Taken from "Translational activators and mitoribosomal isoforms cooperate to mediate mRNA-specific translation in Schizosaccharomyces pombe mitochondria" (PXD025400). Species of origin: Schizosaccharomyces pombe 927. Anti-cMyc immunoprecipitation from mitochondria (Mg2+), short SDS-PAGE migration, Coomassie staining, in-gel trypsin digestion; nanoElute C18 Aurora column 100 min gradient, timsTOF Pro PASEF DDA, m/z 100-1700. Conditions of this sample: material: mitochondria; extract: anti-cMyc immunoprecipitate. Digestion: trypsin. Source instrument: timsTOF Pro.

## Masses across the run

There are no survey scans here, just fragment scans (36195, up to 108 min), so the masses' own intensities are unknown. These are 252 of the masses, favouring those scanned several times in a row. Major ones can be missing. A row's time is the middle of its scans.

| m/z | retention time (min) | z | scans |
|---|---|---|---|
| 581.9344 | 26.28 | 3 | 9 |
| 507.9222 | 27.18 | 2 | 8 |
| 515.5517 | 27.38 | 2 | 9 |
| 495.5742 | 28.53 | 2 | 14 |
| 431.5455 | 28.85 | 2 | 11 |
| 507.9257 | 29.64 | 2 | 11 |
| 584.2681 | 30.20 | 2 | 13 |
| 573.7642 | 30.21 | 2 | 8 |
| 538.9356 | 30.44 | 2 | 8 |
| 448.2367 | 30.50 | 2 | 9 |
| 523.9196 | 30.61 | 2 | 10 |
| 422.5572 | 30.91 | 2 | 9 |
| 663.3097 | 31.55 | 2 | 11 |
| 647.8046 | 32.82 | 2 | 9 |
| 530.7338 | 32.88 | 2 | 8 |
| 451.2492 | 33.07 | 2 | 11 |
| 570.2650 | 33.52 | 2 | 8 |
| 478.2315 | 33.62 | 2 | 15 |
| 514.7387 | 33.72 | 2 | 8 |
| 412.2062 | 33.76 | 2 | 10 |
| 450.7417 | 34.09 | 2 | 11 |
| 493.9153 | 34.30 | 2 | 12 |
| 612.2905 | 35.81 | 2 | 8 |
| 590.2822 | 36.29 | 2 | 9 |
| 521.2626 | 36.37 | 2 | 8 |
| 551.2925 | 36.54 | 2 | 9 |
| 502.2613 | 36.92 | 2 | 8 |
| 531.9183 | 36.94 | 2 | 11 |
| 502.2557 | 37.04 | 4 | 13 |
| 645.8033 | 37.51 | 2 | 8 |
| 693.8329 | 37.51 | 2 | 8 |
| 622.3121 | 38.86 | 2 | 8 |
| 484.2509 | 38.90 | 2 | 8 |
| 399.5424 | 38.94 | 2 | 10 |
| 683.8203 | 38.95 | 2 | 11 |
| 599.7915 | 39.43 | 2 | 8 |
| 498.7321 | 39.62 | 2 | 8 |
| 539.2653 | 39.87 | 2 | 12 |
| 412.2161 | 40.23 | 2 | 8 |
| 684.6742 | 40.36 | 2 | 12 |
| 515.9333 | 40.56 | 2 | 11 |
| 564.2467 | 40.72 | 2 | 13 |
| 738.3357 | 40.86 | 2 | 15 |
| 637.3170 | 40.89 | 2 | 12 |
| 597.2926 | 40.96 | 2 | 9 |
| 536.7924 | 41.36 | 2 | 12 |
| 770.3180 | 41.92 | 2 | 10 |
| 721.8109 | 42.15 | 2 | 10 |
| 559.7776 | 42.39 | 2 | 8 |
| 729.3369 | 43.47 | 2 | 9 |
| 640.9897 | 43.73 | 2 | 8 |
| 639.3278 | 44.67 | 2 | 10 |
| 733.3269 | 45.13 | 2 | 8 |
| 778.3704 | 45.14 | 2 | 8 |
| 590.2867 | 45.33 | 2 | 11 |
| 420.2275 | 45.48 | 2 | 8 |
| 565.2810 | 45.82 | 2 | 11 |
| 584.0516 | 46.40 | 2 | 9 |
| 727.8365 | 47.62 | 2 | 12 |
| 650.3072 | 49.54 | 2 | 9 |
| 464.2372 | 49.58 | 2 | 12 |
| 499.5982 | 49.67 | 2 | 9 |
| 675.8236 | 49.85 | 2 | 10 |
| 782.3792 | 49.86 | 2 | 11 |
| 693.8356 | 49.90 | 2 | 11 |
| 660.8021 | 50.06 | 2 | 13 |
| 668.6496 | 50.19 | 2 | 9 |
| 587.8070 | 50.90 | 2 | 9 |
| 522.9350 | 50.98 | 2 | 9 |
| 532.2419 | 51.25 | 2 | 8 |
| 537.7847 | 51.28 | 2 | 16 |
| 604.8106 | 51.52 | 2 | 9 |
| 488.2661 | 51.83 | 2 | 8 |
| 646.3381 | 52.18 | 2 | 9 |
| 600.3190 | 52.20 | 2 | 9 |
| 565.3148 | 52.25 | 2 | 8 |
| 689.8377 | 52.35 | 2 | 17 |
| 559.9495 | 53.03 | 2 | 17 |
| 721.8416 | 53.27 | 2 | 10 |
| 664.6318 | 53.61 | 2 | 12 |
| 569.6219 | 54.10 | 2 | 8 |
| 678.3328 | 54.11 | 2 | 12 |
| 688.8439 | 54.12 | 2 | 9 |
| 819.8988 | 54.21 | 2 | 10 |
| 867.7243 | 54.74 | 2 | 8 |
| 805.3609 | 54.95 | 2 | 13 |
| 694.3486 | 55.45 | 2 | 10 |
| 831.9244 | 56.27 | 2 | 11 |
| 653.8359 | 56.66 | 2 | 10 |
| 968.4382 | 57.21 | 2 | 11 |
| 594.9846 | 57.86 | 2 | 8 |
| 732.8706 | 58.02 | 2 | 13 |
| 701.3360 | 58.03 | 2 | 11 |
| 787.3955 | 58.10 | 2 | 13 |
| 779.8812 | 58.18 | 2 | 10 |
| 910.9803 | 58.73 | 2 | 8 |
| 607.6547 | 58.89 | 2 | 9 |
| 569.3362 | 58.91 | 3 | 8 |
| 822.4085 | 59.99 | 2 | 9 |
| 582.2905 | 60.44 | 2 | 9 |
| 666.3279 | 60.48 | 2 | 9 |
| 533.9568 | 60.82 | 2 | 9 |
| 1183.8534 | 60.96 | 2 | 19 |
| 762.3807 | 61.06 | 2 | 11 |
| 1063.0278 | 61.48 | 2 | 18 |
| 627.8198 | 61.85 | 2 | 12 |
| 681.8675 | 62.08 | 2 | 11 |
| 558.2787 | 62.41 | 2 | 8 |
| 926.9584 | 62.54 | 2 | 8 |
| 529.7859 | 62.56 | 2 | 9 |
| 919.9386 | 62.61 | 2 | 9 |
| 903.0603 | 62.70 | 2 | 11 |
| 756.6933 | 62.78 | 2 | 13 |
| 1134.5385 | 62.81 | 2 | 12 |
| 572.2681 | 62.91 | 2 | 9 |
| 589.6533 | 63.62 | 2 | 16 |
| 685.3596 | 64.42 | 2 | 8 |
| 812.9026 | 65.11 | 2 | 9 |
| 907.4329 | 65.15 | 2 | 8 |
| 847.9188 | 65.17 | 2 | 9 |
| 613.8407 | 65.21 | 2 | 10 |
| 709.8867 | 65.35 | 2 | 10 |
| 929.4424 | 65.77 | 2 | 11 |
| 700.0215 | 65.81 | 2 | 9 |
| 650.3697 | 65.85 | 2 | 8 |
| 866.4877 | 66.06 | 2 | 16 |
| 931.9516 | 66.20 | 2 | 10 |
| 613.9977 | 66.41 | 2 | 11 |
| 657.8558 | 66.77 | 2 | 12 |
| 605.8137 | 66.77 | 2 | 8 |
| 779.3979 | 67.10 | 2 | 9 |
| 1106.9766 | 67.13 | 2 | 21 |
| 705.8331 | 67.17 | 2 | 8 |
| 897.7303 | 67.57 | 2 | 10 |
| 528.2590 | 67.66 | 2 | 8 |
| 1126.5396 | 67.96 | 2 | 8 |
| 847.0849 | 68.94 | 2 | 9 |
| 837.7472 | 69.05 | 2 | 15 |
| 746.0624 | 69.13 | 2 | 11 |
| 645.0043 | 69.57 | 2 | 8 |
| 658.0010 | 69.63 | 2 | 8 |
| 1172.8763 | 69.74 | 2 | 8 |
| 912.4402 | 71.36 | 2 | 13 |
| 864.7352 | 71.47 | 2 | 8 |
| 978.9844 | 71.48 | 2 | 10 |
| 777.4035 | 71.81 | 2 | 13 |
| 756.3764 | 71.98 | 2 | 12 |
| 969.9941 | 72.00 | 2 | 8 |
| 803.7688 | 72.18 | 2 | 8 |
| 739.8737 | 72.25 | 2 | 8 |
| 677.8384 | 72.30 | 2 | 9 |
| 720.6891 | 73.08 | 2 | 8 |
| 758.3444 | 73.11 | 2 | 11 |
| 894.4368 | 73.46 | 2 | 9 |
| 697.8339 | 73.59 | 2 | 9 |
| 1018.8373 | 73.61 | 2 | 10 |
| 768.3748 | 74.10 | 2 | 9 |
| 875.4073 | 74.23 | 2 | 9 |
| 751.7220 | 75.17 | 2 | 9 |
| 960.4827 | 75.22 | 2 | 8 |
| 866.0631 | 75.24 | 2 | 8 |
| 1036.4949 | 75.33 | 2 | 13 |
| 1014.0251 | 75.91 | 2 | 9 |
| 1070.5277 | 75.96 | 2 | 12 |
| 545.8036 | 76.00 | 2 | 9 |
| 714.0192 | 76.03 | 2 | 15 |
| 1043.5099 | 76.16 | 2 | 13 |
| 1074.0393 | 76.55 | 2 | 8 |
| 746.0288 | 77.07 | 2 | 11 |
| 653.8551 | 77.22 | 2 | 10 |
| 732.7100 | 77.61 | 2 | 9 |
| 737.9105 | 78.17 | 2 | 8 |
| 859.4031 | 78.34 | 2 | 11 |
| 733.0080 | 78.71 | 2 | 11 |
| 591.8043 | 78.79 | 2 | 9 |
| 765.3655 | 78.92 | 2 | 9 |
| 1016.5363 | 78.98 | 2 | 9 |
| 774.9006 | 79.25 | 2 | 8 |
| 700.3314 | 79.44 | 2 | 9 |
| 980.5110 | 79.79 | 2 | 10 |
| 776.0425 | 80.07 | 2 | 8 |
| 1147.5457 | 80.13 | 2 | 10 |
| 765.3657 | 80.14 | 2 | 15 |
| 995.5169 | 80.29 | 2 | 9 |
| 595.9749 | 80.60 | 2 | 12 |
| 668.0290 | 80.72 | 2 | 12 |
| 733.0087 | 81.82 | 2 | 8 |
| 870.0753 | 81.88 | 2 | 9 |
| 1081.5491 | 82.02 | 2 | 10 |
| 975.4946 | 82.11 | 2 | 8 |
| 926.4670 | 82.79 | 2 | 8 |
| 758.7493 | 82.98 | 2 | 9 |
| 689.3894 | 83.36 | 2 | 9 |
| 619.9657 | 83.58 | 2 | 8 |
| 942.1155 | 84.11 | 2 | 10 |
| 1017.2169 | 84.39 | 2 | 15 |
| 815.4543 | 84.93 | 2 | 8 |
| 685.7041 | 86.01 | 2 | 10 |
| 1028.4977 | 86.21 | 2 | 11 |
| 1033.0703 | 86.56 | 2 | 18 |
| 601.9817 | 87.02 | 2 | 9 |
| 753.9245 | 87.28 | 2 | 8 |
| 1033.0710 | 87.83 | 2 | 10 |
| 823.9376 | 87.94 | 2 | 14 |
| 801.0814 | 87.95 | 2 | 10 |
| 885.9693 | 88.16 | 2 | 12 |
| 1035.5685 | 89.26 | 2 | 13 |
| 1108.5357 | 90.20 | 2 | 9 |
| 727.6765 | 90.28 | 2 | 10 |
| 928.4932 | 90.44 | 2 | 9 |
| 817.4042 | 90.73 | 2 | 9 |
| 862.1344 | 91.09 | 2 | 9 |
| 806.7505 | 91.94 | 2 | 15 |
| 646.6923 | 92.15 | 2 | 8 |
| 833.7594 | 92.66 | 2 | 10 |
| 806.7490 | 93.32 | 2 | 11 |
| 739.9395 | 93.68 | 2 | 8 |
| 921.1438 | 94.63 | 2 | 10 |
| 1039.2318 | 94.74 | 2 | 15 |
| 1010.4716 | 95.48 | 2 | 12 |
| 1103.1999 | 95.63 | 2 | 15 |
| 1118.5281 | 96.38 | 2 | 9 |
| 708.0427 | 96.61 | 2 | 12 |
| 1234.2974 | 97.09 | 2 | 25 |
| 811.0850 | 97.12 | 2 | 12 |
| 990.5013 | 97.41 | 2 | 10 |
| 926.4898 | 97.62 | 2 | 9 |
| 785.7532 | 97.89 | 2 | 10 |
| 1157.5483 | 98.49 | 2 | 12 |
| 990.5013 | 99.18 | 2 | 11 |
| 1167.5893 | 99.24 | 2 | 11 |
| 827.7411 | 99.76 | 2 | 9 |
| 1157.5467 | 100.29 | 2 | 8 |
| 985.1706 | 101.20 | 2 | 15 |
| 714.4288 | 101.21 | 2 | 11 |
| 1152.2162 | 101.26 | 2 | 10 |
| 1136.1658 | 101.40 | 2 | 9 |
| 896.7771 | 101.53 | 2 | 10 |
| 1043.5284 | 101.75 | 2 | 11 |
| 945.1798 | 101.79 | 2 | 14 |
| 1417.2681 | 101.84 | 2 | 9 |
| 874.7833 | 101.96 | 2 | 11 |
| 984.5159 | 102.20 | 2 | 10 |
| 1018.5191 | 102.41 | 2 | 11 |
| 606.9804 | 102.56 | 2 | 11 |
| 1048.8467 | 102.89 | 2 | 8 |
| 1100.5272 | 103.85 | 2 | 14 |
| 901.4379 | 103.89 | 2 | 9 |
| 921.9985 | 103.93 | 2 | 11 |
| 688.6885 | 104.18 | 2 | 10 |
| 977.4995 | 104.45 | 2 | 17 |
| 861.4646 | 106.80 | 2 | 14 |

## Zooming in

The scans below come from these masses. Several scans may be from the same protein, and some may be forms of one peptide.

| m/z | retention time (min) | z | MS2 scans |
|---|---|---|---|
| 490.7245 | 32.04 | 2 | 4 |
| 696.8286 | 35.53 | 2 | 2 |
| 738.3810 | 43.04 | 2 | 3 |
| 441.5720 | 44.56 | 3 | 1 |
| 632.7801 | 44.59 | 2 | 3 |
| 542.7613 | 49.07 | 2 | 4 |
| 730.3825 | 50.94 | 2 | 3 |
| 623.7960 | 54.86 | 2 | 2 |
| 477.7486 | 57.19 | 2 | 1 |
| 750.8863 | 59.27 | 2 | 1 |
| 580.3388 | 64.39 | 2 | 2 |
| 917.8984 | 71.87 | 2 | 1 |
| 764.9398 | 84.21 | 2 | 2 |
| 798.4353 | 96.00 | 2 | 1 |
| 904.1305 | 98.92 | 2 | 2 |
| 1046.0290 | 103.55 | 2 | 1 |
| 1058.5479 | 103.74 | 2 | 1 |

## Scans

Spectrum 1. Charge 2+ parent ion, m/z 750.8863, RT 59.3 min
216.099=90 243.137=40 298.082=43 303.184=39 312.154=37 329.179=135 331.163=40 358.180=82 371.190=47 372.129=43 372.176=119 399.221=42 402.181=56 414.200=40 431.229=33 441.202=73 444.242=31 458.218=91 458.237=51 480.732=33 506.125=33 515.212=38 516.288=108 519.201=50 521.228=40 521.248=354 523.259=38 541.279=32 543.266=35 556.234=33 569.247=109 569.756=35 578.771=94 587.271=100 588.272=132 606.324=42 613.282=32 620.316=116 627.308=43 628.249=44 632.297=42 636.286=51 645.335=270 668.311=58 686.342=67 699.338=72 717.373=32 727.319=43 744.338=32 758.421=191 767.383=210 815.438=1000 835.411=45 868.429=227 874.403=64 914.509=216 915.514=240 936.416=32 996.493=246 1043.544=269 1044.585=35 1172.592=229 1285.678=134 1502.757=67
Ranked matches:
1. SQLEEVGLENVQR (99%)
Source protein: Uncharacterized protein PB2B4.07 (SPAPB2B4.07, Q9HDW4)
Marked peaks:
216.099	b2
243.137	int(LE)
303.184	y2
312.154	b3-NH3
329.179	b3
372.176	int(LEE)
399.221	y7-H2O^2
414.200	int(GLEN)
441.202	b4-NH3
458.218	b4
516.288	y4
587.271	b5
645.335	y5
686.342	b6
758.421	y6
815.438	y7
914.509	y8
915.514	y8 13C
1043.544	y9
1172.592	y10
1285.678	y11

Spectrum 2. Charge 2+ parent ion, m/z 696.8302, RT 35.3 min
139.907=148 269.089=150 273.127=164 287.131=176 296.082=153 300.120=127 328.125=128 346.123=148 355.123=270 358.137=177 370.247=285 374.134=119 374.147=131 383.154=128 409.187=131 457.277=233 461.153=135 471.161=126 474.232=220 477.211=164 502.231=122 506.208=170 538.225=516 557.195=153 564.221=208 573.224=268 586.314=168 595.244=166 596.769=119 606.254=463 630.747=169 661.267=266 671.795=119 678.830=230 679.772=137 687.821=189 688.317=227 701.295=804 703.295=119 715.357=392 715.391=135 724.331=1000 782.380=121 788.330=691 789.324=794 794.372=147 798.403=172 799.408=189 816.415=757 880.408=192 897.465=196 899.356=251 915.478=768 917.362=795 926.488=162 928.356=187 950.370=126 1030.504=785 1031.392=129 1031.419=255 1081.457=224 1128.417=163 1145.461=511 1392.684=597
Ranked matches:
1. KQLSEETVDEQS (98%)
Source protein: Uncharacterized alpha-1,2-galactosyltransferase C8D2.17 (pi048, O13640)
Marked peaks:
346.123	y3-NH3
370.247	b3
457.277	b4
461.153	y4-NH3
586.314	b5
661.267	y6-NH3
687.821	precursor-H2O^2
688.317	precursor-NH3^2
715.357	b6
789.324	y7-H2O
798.403	b7-H2O
816.415	b7
897.465	b8-H2O
915.478	b8
1030.504	b9
Probably co-isolated: TFNNESYEM(+15.99)SR, charge 2, m/z 697.29; its peaks: y3 409.187, b4 477.211, y4 538.225, b5 606.254, y5 701.295, y7 917.362

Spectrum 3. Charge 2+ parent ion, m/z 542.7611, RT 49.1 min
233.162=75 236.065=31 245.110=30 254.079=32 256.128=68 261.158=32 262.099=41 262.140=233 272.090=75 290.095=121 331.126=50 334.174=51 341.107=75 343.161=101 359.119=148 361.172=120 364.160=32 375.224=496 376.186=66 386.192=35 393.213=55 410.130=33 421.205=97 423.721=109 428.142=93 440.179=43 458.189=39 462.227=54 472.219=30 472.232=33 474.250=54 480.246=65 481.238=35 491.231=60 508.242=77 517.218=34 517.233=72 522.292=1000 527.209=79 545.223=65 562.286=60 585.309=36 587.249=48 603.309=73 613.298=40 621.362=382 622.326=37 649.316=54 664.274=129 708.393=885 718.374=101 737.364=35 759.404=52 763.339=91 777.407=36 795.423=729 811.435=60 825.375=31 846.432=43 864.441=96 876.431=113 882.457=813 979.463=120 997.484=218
Ranked matches:
1. SDSSSVFLDK (99%)
Source protein: Uncharacterized alpha-1,2-galactosyltransferase C8D2.17 (pi048, O13640)
Marked peaks:
233.162	int(FL-CO)
245.110	y2-NH3
261.158	int(FL)
262.140	y2
272.090	b3-H2O
290.095	b3
334.174	int(SVF)
359.119	b4-H2O
361.172	int(SSSV)
375.224	y3
376.186	int(FLD)
421.205	int(SSVF)
522.292	y4
545.223	b6-H2O
621.362	y5
708.393	y6
777.407	y7-H2O
795.423	y7
864.441	y8-H2O
882.457	y8
997.484	y9

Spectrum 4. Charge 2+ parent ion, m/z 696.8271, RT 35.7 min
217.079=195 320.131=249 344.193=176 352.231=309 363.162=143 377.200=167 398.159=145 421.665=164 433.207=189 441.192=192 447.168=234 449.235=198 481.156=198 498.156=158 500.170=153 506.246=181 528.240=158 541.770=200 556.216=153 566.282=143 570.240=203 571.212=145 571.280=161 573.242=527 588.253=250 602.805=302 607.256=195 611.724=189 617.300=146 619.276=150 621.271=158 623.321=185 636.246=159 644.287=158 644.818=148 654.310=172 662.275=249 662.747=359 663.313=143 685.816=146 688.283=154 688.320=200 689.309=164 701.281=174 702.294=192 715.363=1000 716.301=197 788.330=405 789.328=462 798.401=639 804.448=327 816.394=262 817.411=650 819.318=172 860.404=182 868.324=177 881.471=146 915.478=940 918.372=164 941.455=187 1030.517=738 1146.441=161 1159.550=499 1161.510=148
Ranked matches:
1. KQLSEETVDEQS (90%)
Source protein: Uncharacterized alpha-1,2-galactosyltransferase C8D2.17 (pi048, O13640)
Marked peaks:
217.079	y2-NH3
352.231	b3-H2O
449.235	b8-H2O^2
688.320	precursor-NH3^2
715.363	b6
789.328	y7-H2O
798.401	b7-H2O
915.478	b8
918.372	y8-H2O
1159.550	b10

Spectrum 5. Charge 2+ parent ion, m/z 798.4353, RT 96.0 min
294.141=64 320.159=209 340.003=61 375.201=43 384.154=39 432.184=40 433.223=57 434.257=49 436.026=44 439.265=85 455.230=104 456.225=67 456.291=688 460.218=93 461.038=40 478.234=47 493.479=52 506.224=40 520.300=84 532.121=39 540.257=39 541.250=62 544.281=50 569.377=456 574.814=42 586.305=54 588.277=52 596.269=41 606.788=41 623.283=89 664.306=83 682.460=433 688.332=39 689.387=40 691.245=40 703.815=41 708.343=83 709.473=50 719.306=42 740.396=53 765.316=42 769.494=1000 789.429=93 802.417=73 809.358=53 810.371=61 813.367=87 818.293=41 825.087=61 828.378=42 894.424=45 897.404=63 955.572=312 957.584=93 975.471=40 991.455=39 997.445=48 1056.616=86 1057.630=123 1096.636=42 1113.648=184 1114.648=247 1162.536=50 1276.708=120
Ranked matches:
1. YGVYGTWSIIPALR (99%)
Source protein: Uncharacterized alpha-1,2-galactosyltransferase C8D2.17 (pi048, O13640)
Marked peaks:
320.159	b3
439.265	y4-NH3
456.291	y4
520.300	y9-NH3^2
569.377	y5
623.283	b6-H2O
682.460	y6
769.494	y7
789.429	precursor-H2O^2
809.358	b7-H2O
955.572	y8
1056.616	y9
1113.648	y10
1114.648	y10 13C
1276.708	y11

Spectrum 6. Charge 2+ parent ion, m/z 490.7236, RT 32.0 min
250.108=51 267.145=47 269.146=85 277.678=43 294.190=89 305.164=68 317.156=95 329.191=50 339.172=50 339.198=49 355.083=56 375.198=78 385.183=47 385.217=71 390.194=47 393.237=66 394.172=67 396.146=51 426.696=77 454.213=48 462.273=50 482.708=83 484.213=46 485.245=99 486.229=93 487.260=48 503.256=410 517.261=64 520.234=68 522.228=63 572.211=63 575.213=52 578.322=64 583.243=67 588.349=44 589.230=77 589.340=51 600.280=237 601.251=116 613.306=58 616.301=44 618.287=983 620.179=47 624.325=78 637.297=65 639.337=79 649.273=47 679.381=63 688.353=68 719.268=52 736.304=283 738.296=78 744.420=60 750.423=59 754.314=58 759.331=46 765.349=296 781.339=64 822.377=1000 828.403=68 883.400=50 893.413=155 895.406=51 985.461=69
Ranked matches:
1. SAGFDQAER (99%)
Source protein: Uncharacterized alpha-1,2-galactosyltransferase C8D2.17 (pi048, O13640)
Marked peaks:
375.198	y3
485.245	y4-H2O
486.229	y4-NH3
503.256	y4
589.230	b6-NH3
600.280	y5-H2O
601.251	y5-NH3
618.287	y5
765.349	y6
822.377	y7
893.413	y8

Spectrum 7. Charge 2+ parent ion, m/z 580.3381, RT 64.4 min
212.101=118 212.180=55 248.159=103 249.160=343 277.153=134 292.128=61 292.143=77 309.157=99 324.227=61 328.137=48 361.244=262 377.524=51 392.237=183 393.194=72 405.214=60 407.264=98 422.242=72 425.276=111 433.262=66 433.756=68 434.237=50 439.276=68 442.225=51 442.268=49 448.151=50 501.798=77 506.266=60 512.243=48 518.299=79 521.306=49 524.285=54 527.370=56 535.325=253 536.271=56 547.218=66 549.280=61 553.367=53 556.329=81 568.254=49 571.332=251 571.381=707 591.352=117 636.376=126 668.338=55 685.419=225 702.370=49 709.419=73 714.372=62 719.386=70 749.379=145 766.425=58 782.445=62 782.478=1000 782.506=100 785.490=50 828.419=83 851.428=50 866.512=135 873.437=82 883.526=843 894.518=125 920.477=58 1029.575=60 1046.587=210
Ranked matches:
1. LYTPNPLLTK (99%)
Source protein: Uncharacterized protein PB2B4.07 (SPAPB2B4.07, Q9HDW4)
Marked peaks:
212.101	int(PN)
248.159	y2
249.160	a2
277.153	b2
309.157	int(PNP)
324.227	int(PLL)
361.244	y3
422.242	int(PNPL)
425.276	int(PLLT)
433.262	y8-H2O^2
433.756	y8-NH3^2
442.268	y8^2
535.325	int(PNPLL)
553.367	y5-H2O
571.332	precursor-H2O^2
571.381	y5
668.338	b6-H2O
685.419	y6
782.478	y7
866.512	y8-NH3
883.526	y8
894.518	b8-H2O
1029.575	y9-NH3
1046.587	y9

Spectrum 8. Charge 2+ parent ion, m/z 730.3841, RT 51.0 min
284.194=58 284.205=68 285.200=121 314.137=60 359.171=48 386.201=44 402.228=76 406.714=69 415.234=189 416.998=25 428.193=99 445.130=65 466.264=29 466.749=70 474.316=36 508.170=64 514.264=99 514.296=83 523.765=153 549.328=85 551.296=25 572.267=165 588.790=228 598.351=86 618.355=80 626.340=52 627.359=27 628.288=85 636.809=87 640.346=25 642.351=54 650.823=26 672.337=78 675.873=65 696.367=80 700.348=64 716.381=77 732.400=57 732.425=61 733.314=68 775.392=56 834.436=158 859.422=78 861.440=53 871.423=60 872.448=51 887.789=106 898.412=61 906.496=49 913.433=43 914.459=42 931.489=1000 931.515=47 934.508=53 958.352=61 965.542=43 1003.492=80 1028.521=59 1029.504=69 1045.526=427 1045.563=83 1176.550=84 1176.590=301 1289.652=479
Ranked matches:
1. AVIMNPSESLKDR (99%)
Source protein: Uncharacterized alpha-1,2-galactosyltransferase C8D2.17 (pi048, O13640)
Marked peaks:
284.194	b3
314.137	int(PSE)
415.234	b4
514.264	y9-H2O^2
514.296	y4-NH3
588.790	y10^2
618.355	y5
626.340	b6
636.809	y11-NH3^2
834.436	y7
914.459	y8-NH3
931.489	y8
1045.526	y9
1176.550	y10
1289.652	y11

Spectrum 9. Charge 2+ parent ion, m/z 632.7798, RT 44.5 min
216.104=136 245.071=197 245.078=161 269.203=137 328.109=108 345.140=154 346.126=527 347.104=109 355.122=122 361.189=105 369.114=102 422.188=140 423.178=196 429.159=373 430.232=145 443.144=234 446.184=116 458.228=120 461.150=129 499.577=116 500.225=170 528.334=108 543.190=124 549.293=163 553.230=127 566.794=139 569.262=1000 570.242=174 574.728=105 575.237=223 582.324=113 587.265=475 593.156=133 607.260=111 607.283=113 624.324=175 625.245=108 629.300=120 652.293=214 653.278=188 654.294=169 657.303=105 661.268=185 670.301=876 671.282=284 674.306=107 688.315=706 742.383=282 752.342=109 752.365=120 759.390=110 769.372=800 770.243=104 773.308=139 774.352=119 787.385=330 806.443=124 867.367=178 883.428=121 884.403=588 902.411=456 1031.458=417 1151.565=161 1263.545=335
Compared with scan 4, this peptide measures about 128.09 Da lighter. Shifted by that mass: that scan's b6 to 587.265 (b5 here), b8 to 787.385 (b7 here), b10 to 1031.458 (b9 here).
Ranked matches:
1. QLSEETVDEQS (99%)
Source protein: Uncharacterized alpha-1,2-galactosyltransferase C8D2.17 (pi048, O13640)
Marked peaks:
245.078	int(DE)
345.140	y3-H2O
346.126	y3-NH3
430.232	a4
458.228	b4
461.150	y4-NH3
569.262	b5-H2O
570.242	b5-NH3
587.265	b5
661.268	y6-NH3
670.301	b6-H2O
671.282	b6-NH3
688.315	b6
759.390	a7
769.372	b7-H2O
787.385	b7
884.403	b8-H2O
902.411	b8
1031.458	b9

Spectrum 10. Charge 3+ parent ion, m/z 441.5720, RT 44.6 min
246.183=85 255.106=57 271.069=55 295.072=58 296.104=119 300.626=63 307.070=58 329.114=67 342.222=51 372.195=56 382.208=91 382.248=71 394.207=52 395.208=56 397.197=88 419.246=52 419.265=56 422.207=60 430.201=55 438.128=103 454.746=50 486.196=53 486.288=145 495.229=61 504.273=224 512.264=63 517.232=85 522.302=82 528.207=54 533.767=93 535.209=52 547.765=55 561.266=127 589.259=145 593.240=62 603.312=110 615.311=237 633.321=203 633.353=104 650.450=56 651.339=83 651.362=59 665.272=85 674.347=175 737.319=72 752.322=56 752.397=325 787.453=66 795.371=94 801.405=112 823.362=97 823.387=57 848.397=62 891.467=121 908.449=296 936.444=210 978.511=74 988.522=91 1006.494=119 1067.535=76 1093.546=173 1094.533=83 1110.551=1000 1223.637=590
Ranked matches:
1. VLSDRTEYALR (95%)
Source protein: Uncharacterized alpha-1,2-galactosyltransferase C8D2.17 (pi048, O13640)
Marked peaks:
454.746	y7^2
512.264	y8^2
522.302	y4
603.312	y10-H2O^2
651.339	y5
752.397	y6
801.405	b7
891.467	y7-NH3
1006.494	y8-NH3
1093.546	y9-NH3
1110.551	y9
1223.637	y10

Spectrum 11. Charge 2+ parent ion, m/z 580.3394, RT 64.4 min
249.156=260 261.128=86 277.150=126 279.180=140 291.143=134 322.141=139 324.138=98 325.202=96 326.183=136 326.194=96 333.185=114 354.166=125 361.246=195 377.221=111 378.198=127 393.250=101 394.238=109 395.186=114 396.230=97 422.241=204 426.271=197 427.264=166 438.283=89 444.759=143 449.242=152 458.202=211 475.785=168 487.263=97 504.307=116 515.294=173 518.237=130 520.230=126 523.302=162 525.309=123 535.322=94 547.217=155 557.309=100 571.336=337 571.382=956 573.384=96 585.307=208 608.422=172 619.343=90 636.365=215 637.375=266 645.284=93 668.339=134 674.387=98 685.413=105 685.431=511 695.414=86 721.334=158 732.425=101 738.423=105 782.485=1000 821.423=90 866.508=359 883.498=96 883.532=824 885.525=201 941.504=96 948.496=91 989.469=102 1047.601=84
The same precursor as scan 7 and at about the same time. Recurring here: scan 7's b2, y3, y5, y6, y7 and y8.
Ranked matches:
1. LYTPNPLLTK (99%)
Source protein: Uncharacterized protein PB2B4.07 (SPAPB2B4.07, Q9HDW4)
Marked peaks:
249.156	a2
277.150	b2
361.246	y3
378.198	b3
422.241	int(PNPL)
515.294	y9-NH3^2
571.336	precursor-H2O^2
571.382	y5
668.339	b6-H2O
685.431	y6
782.485	y7
866.508	y8-NH3
883.532	y8

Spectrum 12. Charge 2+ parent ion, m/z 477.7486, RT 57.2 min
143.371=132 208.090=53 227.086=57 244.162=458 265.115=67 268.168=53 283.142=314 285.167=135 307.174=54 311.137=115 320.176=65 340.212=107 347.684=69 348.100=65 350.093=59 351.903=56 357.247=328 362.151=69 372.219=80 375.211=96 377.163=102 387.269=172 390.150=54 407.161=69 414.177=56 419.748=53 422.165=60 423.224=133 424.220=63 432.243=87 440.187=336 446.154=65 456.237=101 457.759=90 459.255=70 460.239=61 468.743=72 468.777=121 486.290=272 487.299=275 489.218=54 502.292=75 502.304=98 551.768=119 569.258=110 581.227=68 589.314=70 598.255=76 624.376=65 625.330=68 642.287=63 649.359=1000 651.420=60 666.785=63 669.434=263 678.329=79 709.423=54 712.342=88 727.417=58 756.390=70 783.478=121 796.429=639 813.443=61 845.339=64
Ranked matches:
1. GTFYEIPK (99%)
Source protein: Uncharacterized protein PB2B4.07 (SPAPB2B4.07, Q9HDW4)
Marked peaks:
244.162	y2
357.247	y3
468.743	precursor-H2O^2
486.290	y4
598.255	b5
649.359	y5
796.429	y6

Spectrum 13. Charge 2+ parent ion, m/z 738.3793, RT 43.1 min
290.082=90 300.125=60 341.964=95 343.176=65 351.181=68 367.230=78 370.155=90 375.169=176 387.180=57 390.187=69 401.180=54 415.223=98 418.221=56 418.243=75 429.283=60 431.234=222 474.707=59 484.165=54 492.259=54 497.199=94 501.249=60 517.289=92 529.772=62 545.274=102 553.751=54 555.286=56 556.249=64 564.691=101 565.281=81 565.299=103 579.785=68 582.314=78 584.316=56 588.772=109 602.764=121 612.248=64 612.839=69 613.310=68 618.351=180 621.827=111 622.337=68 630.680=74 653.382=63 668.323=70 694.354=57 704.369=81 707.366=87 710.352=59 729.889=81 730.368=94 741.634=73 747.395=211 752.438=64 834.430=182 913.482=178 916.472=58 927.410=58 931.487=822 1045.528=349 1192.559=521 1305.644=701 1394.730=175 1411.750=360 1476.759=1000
Compared with scan 8, this peptide measures about 15.99 Da heavier. Shared peaks include that scan's y5, y7, y8 and y9. Moved by the same mass: scan 8's b4 to 431.234, y10 to 1192.559, y11 to 1305.644.
Ranked matches:
1. AVIM(+15.99)NPSESLKDR (99%)
Source protein: Uncharacterized alpha-1,2-galactosyltransferase C8D2.17 (pi048, O13640)
Marked peaks:
375.169	int(IM(+15.99)N)
418.243	y3
431.234	b4
545.274	b5
618.351	y5
694.354	y12-NH3^2
730.368	y6-NH3
747.395	y6
834.430	y7
913.482	y8-H2O
927.410	b9-H2O
931.487	y8
1045.528	y9
1192.559	y10
1305.644	y11

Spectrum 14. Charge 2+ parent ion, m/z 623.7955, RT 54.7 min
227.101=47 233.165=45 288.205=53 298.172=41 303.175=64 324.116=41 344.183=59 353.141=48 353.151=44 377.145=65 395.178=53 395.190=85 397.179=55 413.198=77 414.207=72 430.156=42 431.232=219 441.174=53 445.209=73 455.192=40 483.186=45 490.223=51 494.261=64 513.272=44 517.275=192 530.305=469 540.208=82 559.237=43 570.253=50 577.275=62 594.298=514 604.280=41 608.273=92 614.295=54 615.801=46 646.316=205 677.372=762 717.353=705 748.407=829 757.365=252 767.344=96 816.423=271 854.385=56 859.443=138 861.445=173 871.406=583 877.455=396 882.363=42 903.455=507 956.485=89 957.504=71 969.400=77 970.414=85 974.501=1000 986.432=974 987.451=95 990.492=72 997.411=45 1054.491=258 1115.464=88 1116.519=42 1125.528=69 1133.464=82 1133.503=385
Ranked matches:
1. IFDNYYQQR (99%)
Source protein: Uncharacterized alpha-1,2-galactosyltransferase C8D2.17 (pi048, O13640)
Marked peaks:
233.165	a2
303.175	y2
377.145	int(FDN)
414.207	y3-NH3
431.232	y3
441.174	int(NYY)
455.192	int(YYQ)
490.223	b4
540.208	int(FDNY)
577.275	y4-NH3
594.298	y4
757.365	y5
854.385	y6-NH3
871.406	y6
969.400	y7-NH3
986.432	y7
1133.503	y8
Probably co-isolated: SANPEAFGLNAR, charge 2, m/z 623.81; its peaks: y5 530.305, b6 570.253, y6 677.372, y7 748.407, y8 877.455, y9 974.501

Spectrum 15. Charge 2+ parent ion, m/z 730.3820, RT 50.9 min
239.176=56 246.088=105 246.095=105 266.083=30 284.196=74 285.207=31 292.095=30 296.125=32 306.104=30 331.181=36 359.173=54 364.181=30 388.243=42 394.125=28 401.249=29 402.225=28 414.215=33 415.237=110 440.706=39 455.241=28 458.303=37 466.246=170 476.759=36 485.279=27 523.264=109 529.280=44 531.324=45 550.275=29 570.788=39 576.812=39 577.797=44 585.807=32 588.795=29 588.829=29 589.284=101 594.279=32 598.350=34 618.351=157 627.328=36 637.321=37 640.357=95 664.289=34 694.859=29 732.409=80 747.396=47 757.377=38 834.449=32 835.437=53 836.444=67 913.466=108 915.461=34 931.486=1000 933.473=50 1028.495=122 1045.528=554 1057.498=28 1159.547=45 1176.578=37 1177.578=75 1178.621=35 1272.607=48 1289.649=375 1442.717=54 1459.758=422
The same precursor as scan 8 and at about the same time. Recurring here: scan 8's b3, b4, y5, y8, y9, y10^2 and y11.
Ranked matches:
1. AVIMNPSESLKDR (99%)
Source protein: Uncharacterized alpha-1,2-galactosyltransferase C8D2.17 (pi048, O13640)
Marked peaks:
246.088	int(MN)
284.196	b3
359.173	int(IMN)
415.237	b4
466.246	y8^2
523.264	y9^2
529.280	b5
531.324	y4
576.812	b11-H2O^2
585.807	b11^2
588.795	y10^2
618.351	y5
694.859	y12^2
747.396	y6
913.466	y8-H2O
931.486	y8
1028.495	y9-NH3
1045.528	y9
1159.547	y10-NH3
1176.578	y10
1272.607	y11-NH3
1289.649	y11
1459.758	precursor

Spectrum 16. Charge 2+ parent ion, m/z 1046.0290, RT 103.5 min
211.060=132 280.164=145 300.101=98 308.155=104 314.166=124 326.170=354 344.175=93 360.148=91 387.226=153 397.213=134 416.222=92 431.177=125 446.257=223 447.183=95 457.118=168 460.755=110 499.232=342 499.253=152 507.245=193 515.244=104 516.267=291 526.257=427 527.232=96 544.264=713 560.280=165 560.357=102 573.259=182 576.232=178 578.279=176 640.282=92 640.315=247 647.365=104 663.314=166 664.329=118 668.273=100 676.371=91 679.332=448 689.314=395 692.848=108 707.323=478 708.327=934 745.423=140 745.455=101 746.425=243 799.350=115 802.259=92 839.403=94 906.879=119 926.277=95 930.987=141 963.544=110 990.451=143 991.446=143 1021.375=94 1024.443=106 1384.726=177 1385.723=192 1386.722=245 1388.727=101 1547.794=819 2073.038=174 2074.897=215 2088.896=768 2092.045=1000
Ranked matches:
1. ETLAEYPDAGWIWLLDAK (90%)
Source protein: Uncharacterized alpha-1,2-galactosyltransferase C8D2.17 (pi048, O13640)
Marked peaks:
326.170	b3-H2O
344.175	b3
397.213	b4-H2O
446.257	y4
516.267	a5
526.257	b5-H2O
544.264	b5
679.332	a6
689.314	b6-H2O
707.323	b6
745.423	y6
930.987	y16^2
990.451	b9
991.446	b9 13C
1384.726	y12
1385.723	y12 13C
1386.722	y12 13C2
1547.794	y13

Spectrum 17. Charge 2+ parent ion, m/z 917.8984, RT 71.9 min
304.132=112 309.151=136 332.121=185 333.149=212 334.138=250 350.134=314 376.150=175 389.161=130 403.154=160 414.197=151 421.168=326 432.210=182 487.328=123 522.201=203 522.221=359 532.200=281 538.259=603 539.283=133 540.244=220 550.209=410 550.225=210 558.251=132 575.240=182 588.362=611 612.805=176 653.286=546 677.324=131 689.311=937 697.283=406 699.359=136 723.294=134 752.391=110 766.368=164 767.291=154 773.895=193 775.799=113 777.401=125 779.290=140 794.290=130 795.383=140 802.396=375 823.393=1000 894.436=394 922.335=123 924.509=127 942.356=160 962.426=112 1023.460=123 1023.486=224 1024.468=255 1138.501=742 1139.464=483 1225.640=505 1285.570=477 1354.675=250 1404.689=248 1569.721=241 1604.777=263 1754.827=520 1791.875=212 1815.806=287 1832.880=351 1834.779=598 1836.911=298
Ranked matches:
1. FSDAEFDEAGIDAEYR (99%)
Source protein: Protein rds1 (rds1, P53693)
Marked peaks:
332.121	b3-H2O
350.134	b3
403.154	b4-H2O
421.168	b4
522.221	a5
532.200	b5-H2O
538.259	y4
550.209	b5
653.286	y5
697.283	b6
766.368	y6
794.290	b7-H2O
823.393	y7
894.436	y8
1023.486	y9
1138.501	y10
1285.570	y11
1834.779	precursor

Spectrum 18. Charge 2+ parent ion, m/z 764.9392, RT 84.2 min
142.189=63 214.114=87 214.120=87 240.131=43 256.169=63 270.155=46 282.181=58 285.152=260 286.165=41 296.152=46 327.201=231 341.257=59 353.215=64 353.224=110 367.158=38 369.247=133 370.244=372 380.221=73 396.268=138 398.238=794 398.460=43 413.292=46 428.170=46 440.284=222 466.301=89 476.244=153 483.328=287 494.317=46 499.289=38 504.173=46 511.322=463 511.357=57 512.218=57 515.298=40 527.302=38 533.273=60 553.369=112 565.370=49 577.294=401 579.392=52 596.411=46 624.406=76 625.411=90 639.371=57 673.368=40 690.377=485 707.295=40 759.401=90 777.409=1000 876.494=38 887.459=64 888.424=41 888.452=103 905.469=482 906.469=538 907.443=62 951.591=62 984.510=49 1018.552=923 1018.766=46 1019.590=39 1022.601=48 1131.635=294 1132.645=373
Ranked matches:
1. AAAALLLQSITTEAR (99%)
Source protein: Protein rds1 (rds1, P53693)
Marked peaks:
214.120	b3
285.152	b4
327.201	int(AAAL)
369.247	int(AALL)
370.244	a5
398.238	b5
476.244	y4
483.328	a6
511.322	b6
577.294	y5
596.411	a7
624.406	b7
690.377	y6
759.401	y7-H2O
777.409	y7
887.459	y8-H2O
905.469	y8
906.469	y8 13C
1018.552	y9
1131.635	y10
1132.645	y10 13C

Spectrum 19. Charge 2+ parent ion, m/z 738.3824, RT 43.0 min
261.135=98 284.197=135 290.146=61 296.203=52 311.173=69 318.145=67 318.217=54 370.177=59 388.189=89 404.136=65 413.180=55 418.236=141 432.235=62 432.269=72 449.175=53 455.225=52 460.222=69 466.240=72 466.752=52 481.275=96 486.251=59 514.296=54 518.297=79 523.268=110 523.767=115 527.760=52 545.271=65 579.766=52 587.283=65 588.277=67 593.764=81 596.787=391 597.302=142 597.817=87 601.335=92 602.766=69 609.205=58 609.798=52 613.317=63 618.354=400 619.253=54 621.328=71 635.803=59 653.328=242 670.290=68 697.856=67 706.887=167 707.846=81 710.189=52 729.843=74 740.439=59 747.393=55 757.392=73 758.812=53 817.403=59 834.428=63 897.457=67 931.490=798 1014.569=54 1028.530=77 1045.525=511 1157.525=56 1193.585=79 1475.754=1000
Same precursor as scan 13 and at about the same time. Recurring here: that scan's b5, y3, y5, y6, y7, y8 and y9.
Ranked matches:
1. AVIM(+15.99)NPSESLKDR (99%)
Source protein: Uncharacterized alpha-1,2-galactosyltransferase C8D2.17 (pi048, O13640)
Marked peaks:
284.197	b3
290.146	y2
418.236	y3
466.240	y8^2
481.275	b5-CH4SO
514.296	y4-NH3
523.268	y9^2
523.767	y9^2 13C
545.271	b5
588.277	y10-NH3^2
596.787	y10^2
601.335	y5-NH3
618.354	y5
621.328	y11-CH4SO^2
653.328	y11^2
747.393	y6
817.403	y7-NH3
834.428	y7
931.490	y8
1045.525	y9
1475.754	precursor

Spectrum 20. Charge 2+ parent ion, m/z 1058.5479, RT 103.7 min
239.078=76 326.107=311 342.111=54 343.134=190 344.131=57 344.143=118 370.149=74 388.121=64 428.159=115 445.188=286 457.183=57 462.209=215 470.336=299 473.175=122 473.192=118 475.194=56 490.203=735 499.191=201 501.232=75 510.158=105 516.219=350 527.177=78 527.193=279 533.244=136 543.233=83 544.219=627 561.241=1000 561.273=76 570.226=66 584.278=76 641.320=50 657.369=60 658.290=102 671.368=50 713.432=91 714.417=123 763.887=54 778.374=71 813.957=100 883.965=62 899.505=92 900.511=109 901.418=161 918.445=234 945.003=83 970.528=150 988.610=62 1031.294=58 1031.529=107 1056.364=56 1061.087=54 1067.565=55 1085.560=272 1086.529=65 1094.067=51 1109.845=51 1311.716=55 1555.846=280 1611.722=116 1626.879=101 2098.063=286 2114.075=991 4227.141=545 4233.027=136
Ranked matches:
1. NNNFAPFLLDAWNEPLLK (99%)
Source protein: Uncharacterized alpha-1,2-galactosyltransferase C8D2.17 (pi048, O13640)
Marked peaks:
326.107	b3-NH3
343.134	b3
462.209	a4
470.336	y4
473.175	b4-NH3
490.203	b4
533.244	a5
543.233	b5-H2O
544.219	b5-NH3
561.241	b5
658.290	b6
713.432	y6
813.957	y14^2
899.505	y7
901.418	b8-NH3
918.445	b8
970.528	y8
1031.529	b9
1067.565	y9-H2O
1085.560	y9
1311.716	y11
1555.846	y13
1626.879	y14

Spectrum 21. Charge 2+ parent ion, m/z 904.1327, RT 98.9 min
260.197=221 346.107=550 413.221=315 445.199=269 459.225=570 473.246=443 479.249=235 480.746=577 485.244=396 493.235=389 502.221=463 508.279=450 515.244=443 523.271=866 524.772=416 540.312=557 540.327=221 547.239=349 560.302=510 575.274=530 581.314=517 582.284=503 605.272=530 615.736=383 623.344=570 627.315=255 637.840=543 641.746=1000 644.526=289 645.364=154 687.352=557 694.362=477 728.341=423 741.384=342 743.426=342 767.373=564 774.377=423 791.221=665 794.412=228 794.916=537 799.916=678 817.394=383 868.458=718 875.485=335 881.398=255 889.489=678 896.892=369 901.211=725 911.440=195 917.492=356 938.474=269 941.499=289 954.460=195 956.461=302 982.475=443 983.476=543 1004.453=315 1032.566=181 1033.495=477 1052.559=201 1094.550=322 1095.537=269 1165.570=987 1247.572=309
Ranked matches: no reliable match

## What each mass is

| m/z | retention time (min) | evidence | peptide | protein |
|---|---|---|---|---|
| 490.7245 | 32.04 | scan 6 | SAGFDQAER | pi048 |
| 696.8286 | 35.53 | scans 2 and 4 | KQLSEETVDEQS | pi048 |
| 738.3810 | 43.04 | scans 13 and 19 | AVIM(+15.99)NPSESLKDR | pi048 |
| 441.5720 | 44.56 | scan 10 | VLSDRTEYALR | pi048 |
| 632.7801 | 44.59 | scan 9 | QLSEETVDEQS | pi048 |
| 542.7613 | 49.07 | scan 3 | SDSSSVFLDK | pi048 |
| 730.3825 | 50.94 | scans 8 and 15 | AVIMNPSESLKDR | pi048 |
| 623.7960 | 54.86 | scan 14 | IFDNYYQQR | pi048 |
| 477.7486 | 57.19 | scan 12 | GTFYEIPK | SPAPB2B4.07 |
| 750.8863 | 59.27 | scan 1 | SQLEEVGLENVQR | SPAPB2B4.07 |
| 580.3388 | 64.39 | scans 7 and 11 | LYTPNPLLTK | SPAPB2B4.07 |
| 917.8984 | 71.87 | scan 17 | FSDAEFDEAGIDAEYR | rds1 |
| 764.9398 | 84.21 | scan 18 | AAAALLLQSITTEAR | rds1 |
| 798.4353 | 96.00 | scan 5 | YGVYGTWSIIPALR | pi048 |
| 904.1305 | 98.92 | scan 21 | unknown | - |
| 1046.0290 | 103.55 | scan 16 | ETLAEYPDAGWIWLLDAK | pi048 |
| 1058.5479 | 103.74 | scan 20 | NNNFAPFLLDAWNEPLLK | pi048 |

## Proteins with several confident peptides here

- Scans 1, 7, 11 and 12: 3 peptides of Uncharacterized protein PB2B4.07 (SPAPB2B4.07, Q9HDW4). These scans cover residues 32-41, 108-115 and 199-211 of its 239 residues.
- Scans 2, 3, 4, 5, 6, 8, 9, 10, 13, 14, 15, 16, 19 and 20: 10 peptides of Uncharacterized alpha-1,2-galactosyltransferase C8D2.17 (pi048, O13640). These scans cover residues 82-102, 119-163, 218-244, 302-310 and 317-328 of its 328 residues.
- Scans 17 and 18: 2 peptides of Protein rds1 (rds1, P53693). These scans cover residues 103-118 and 185-199 of its 402 residues.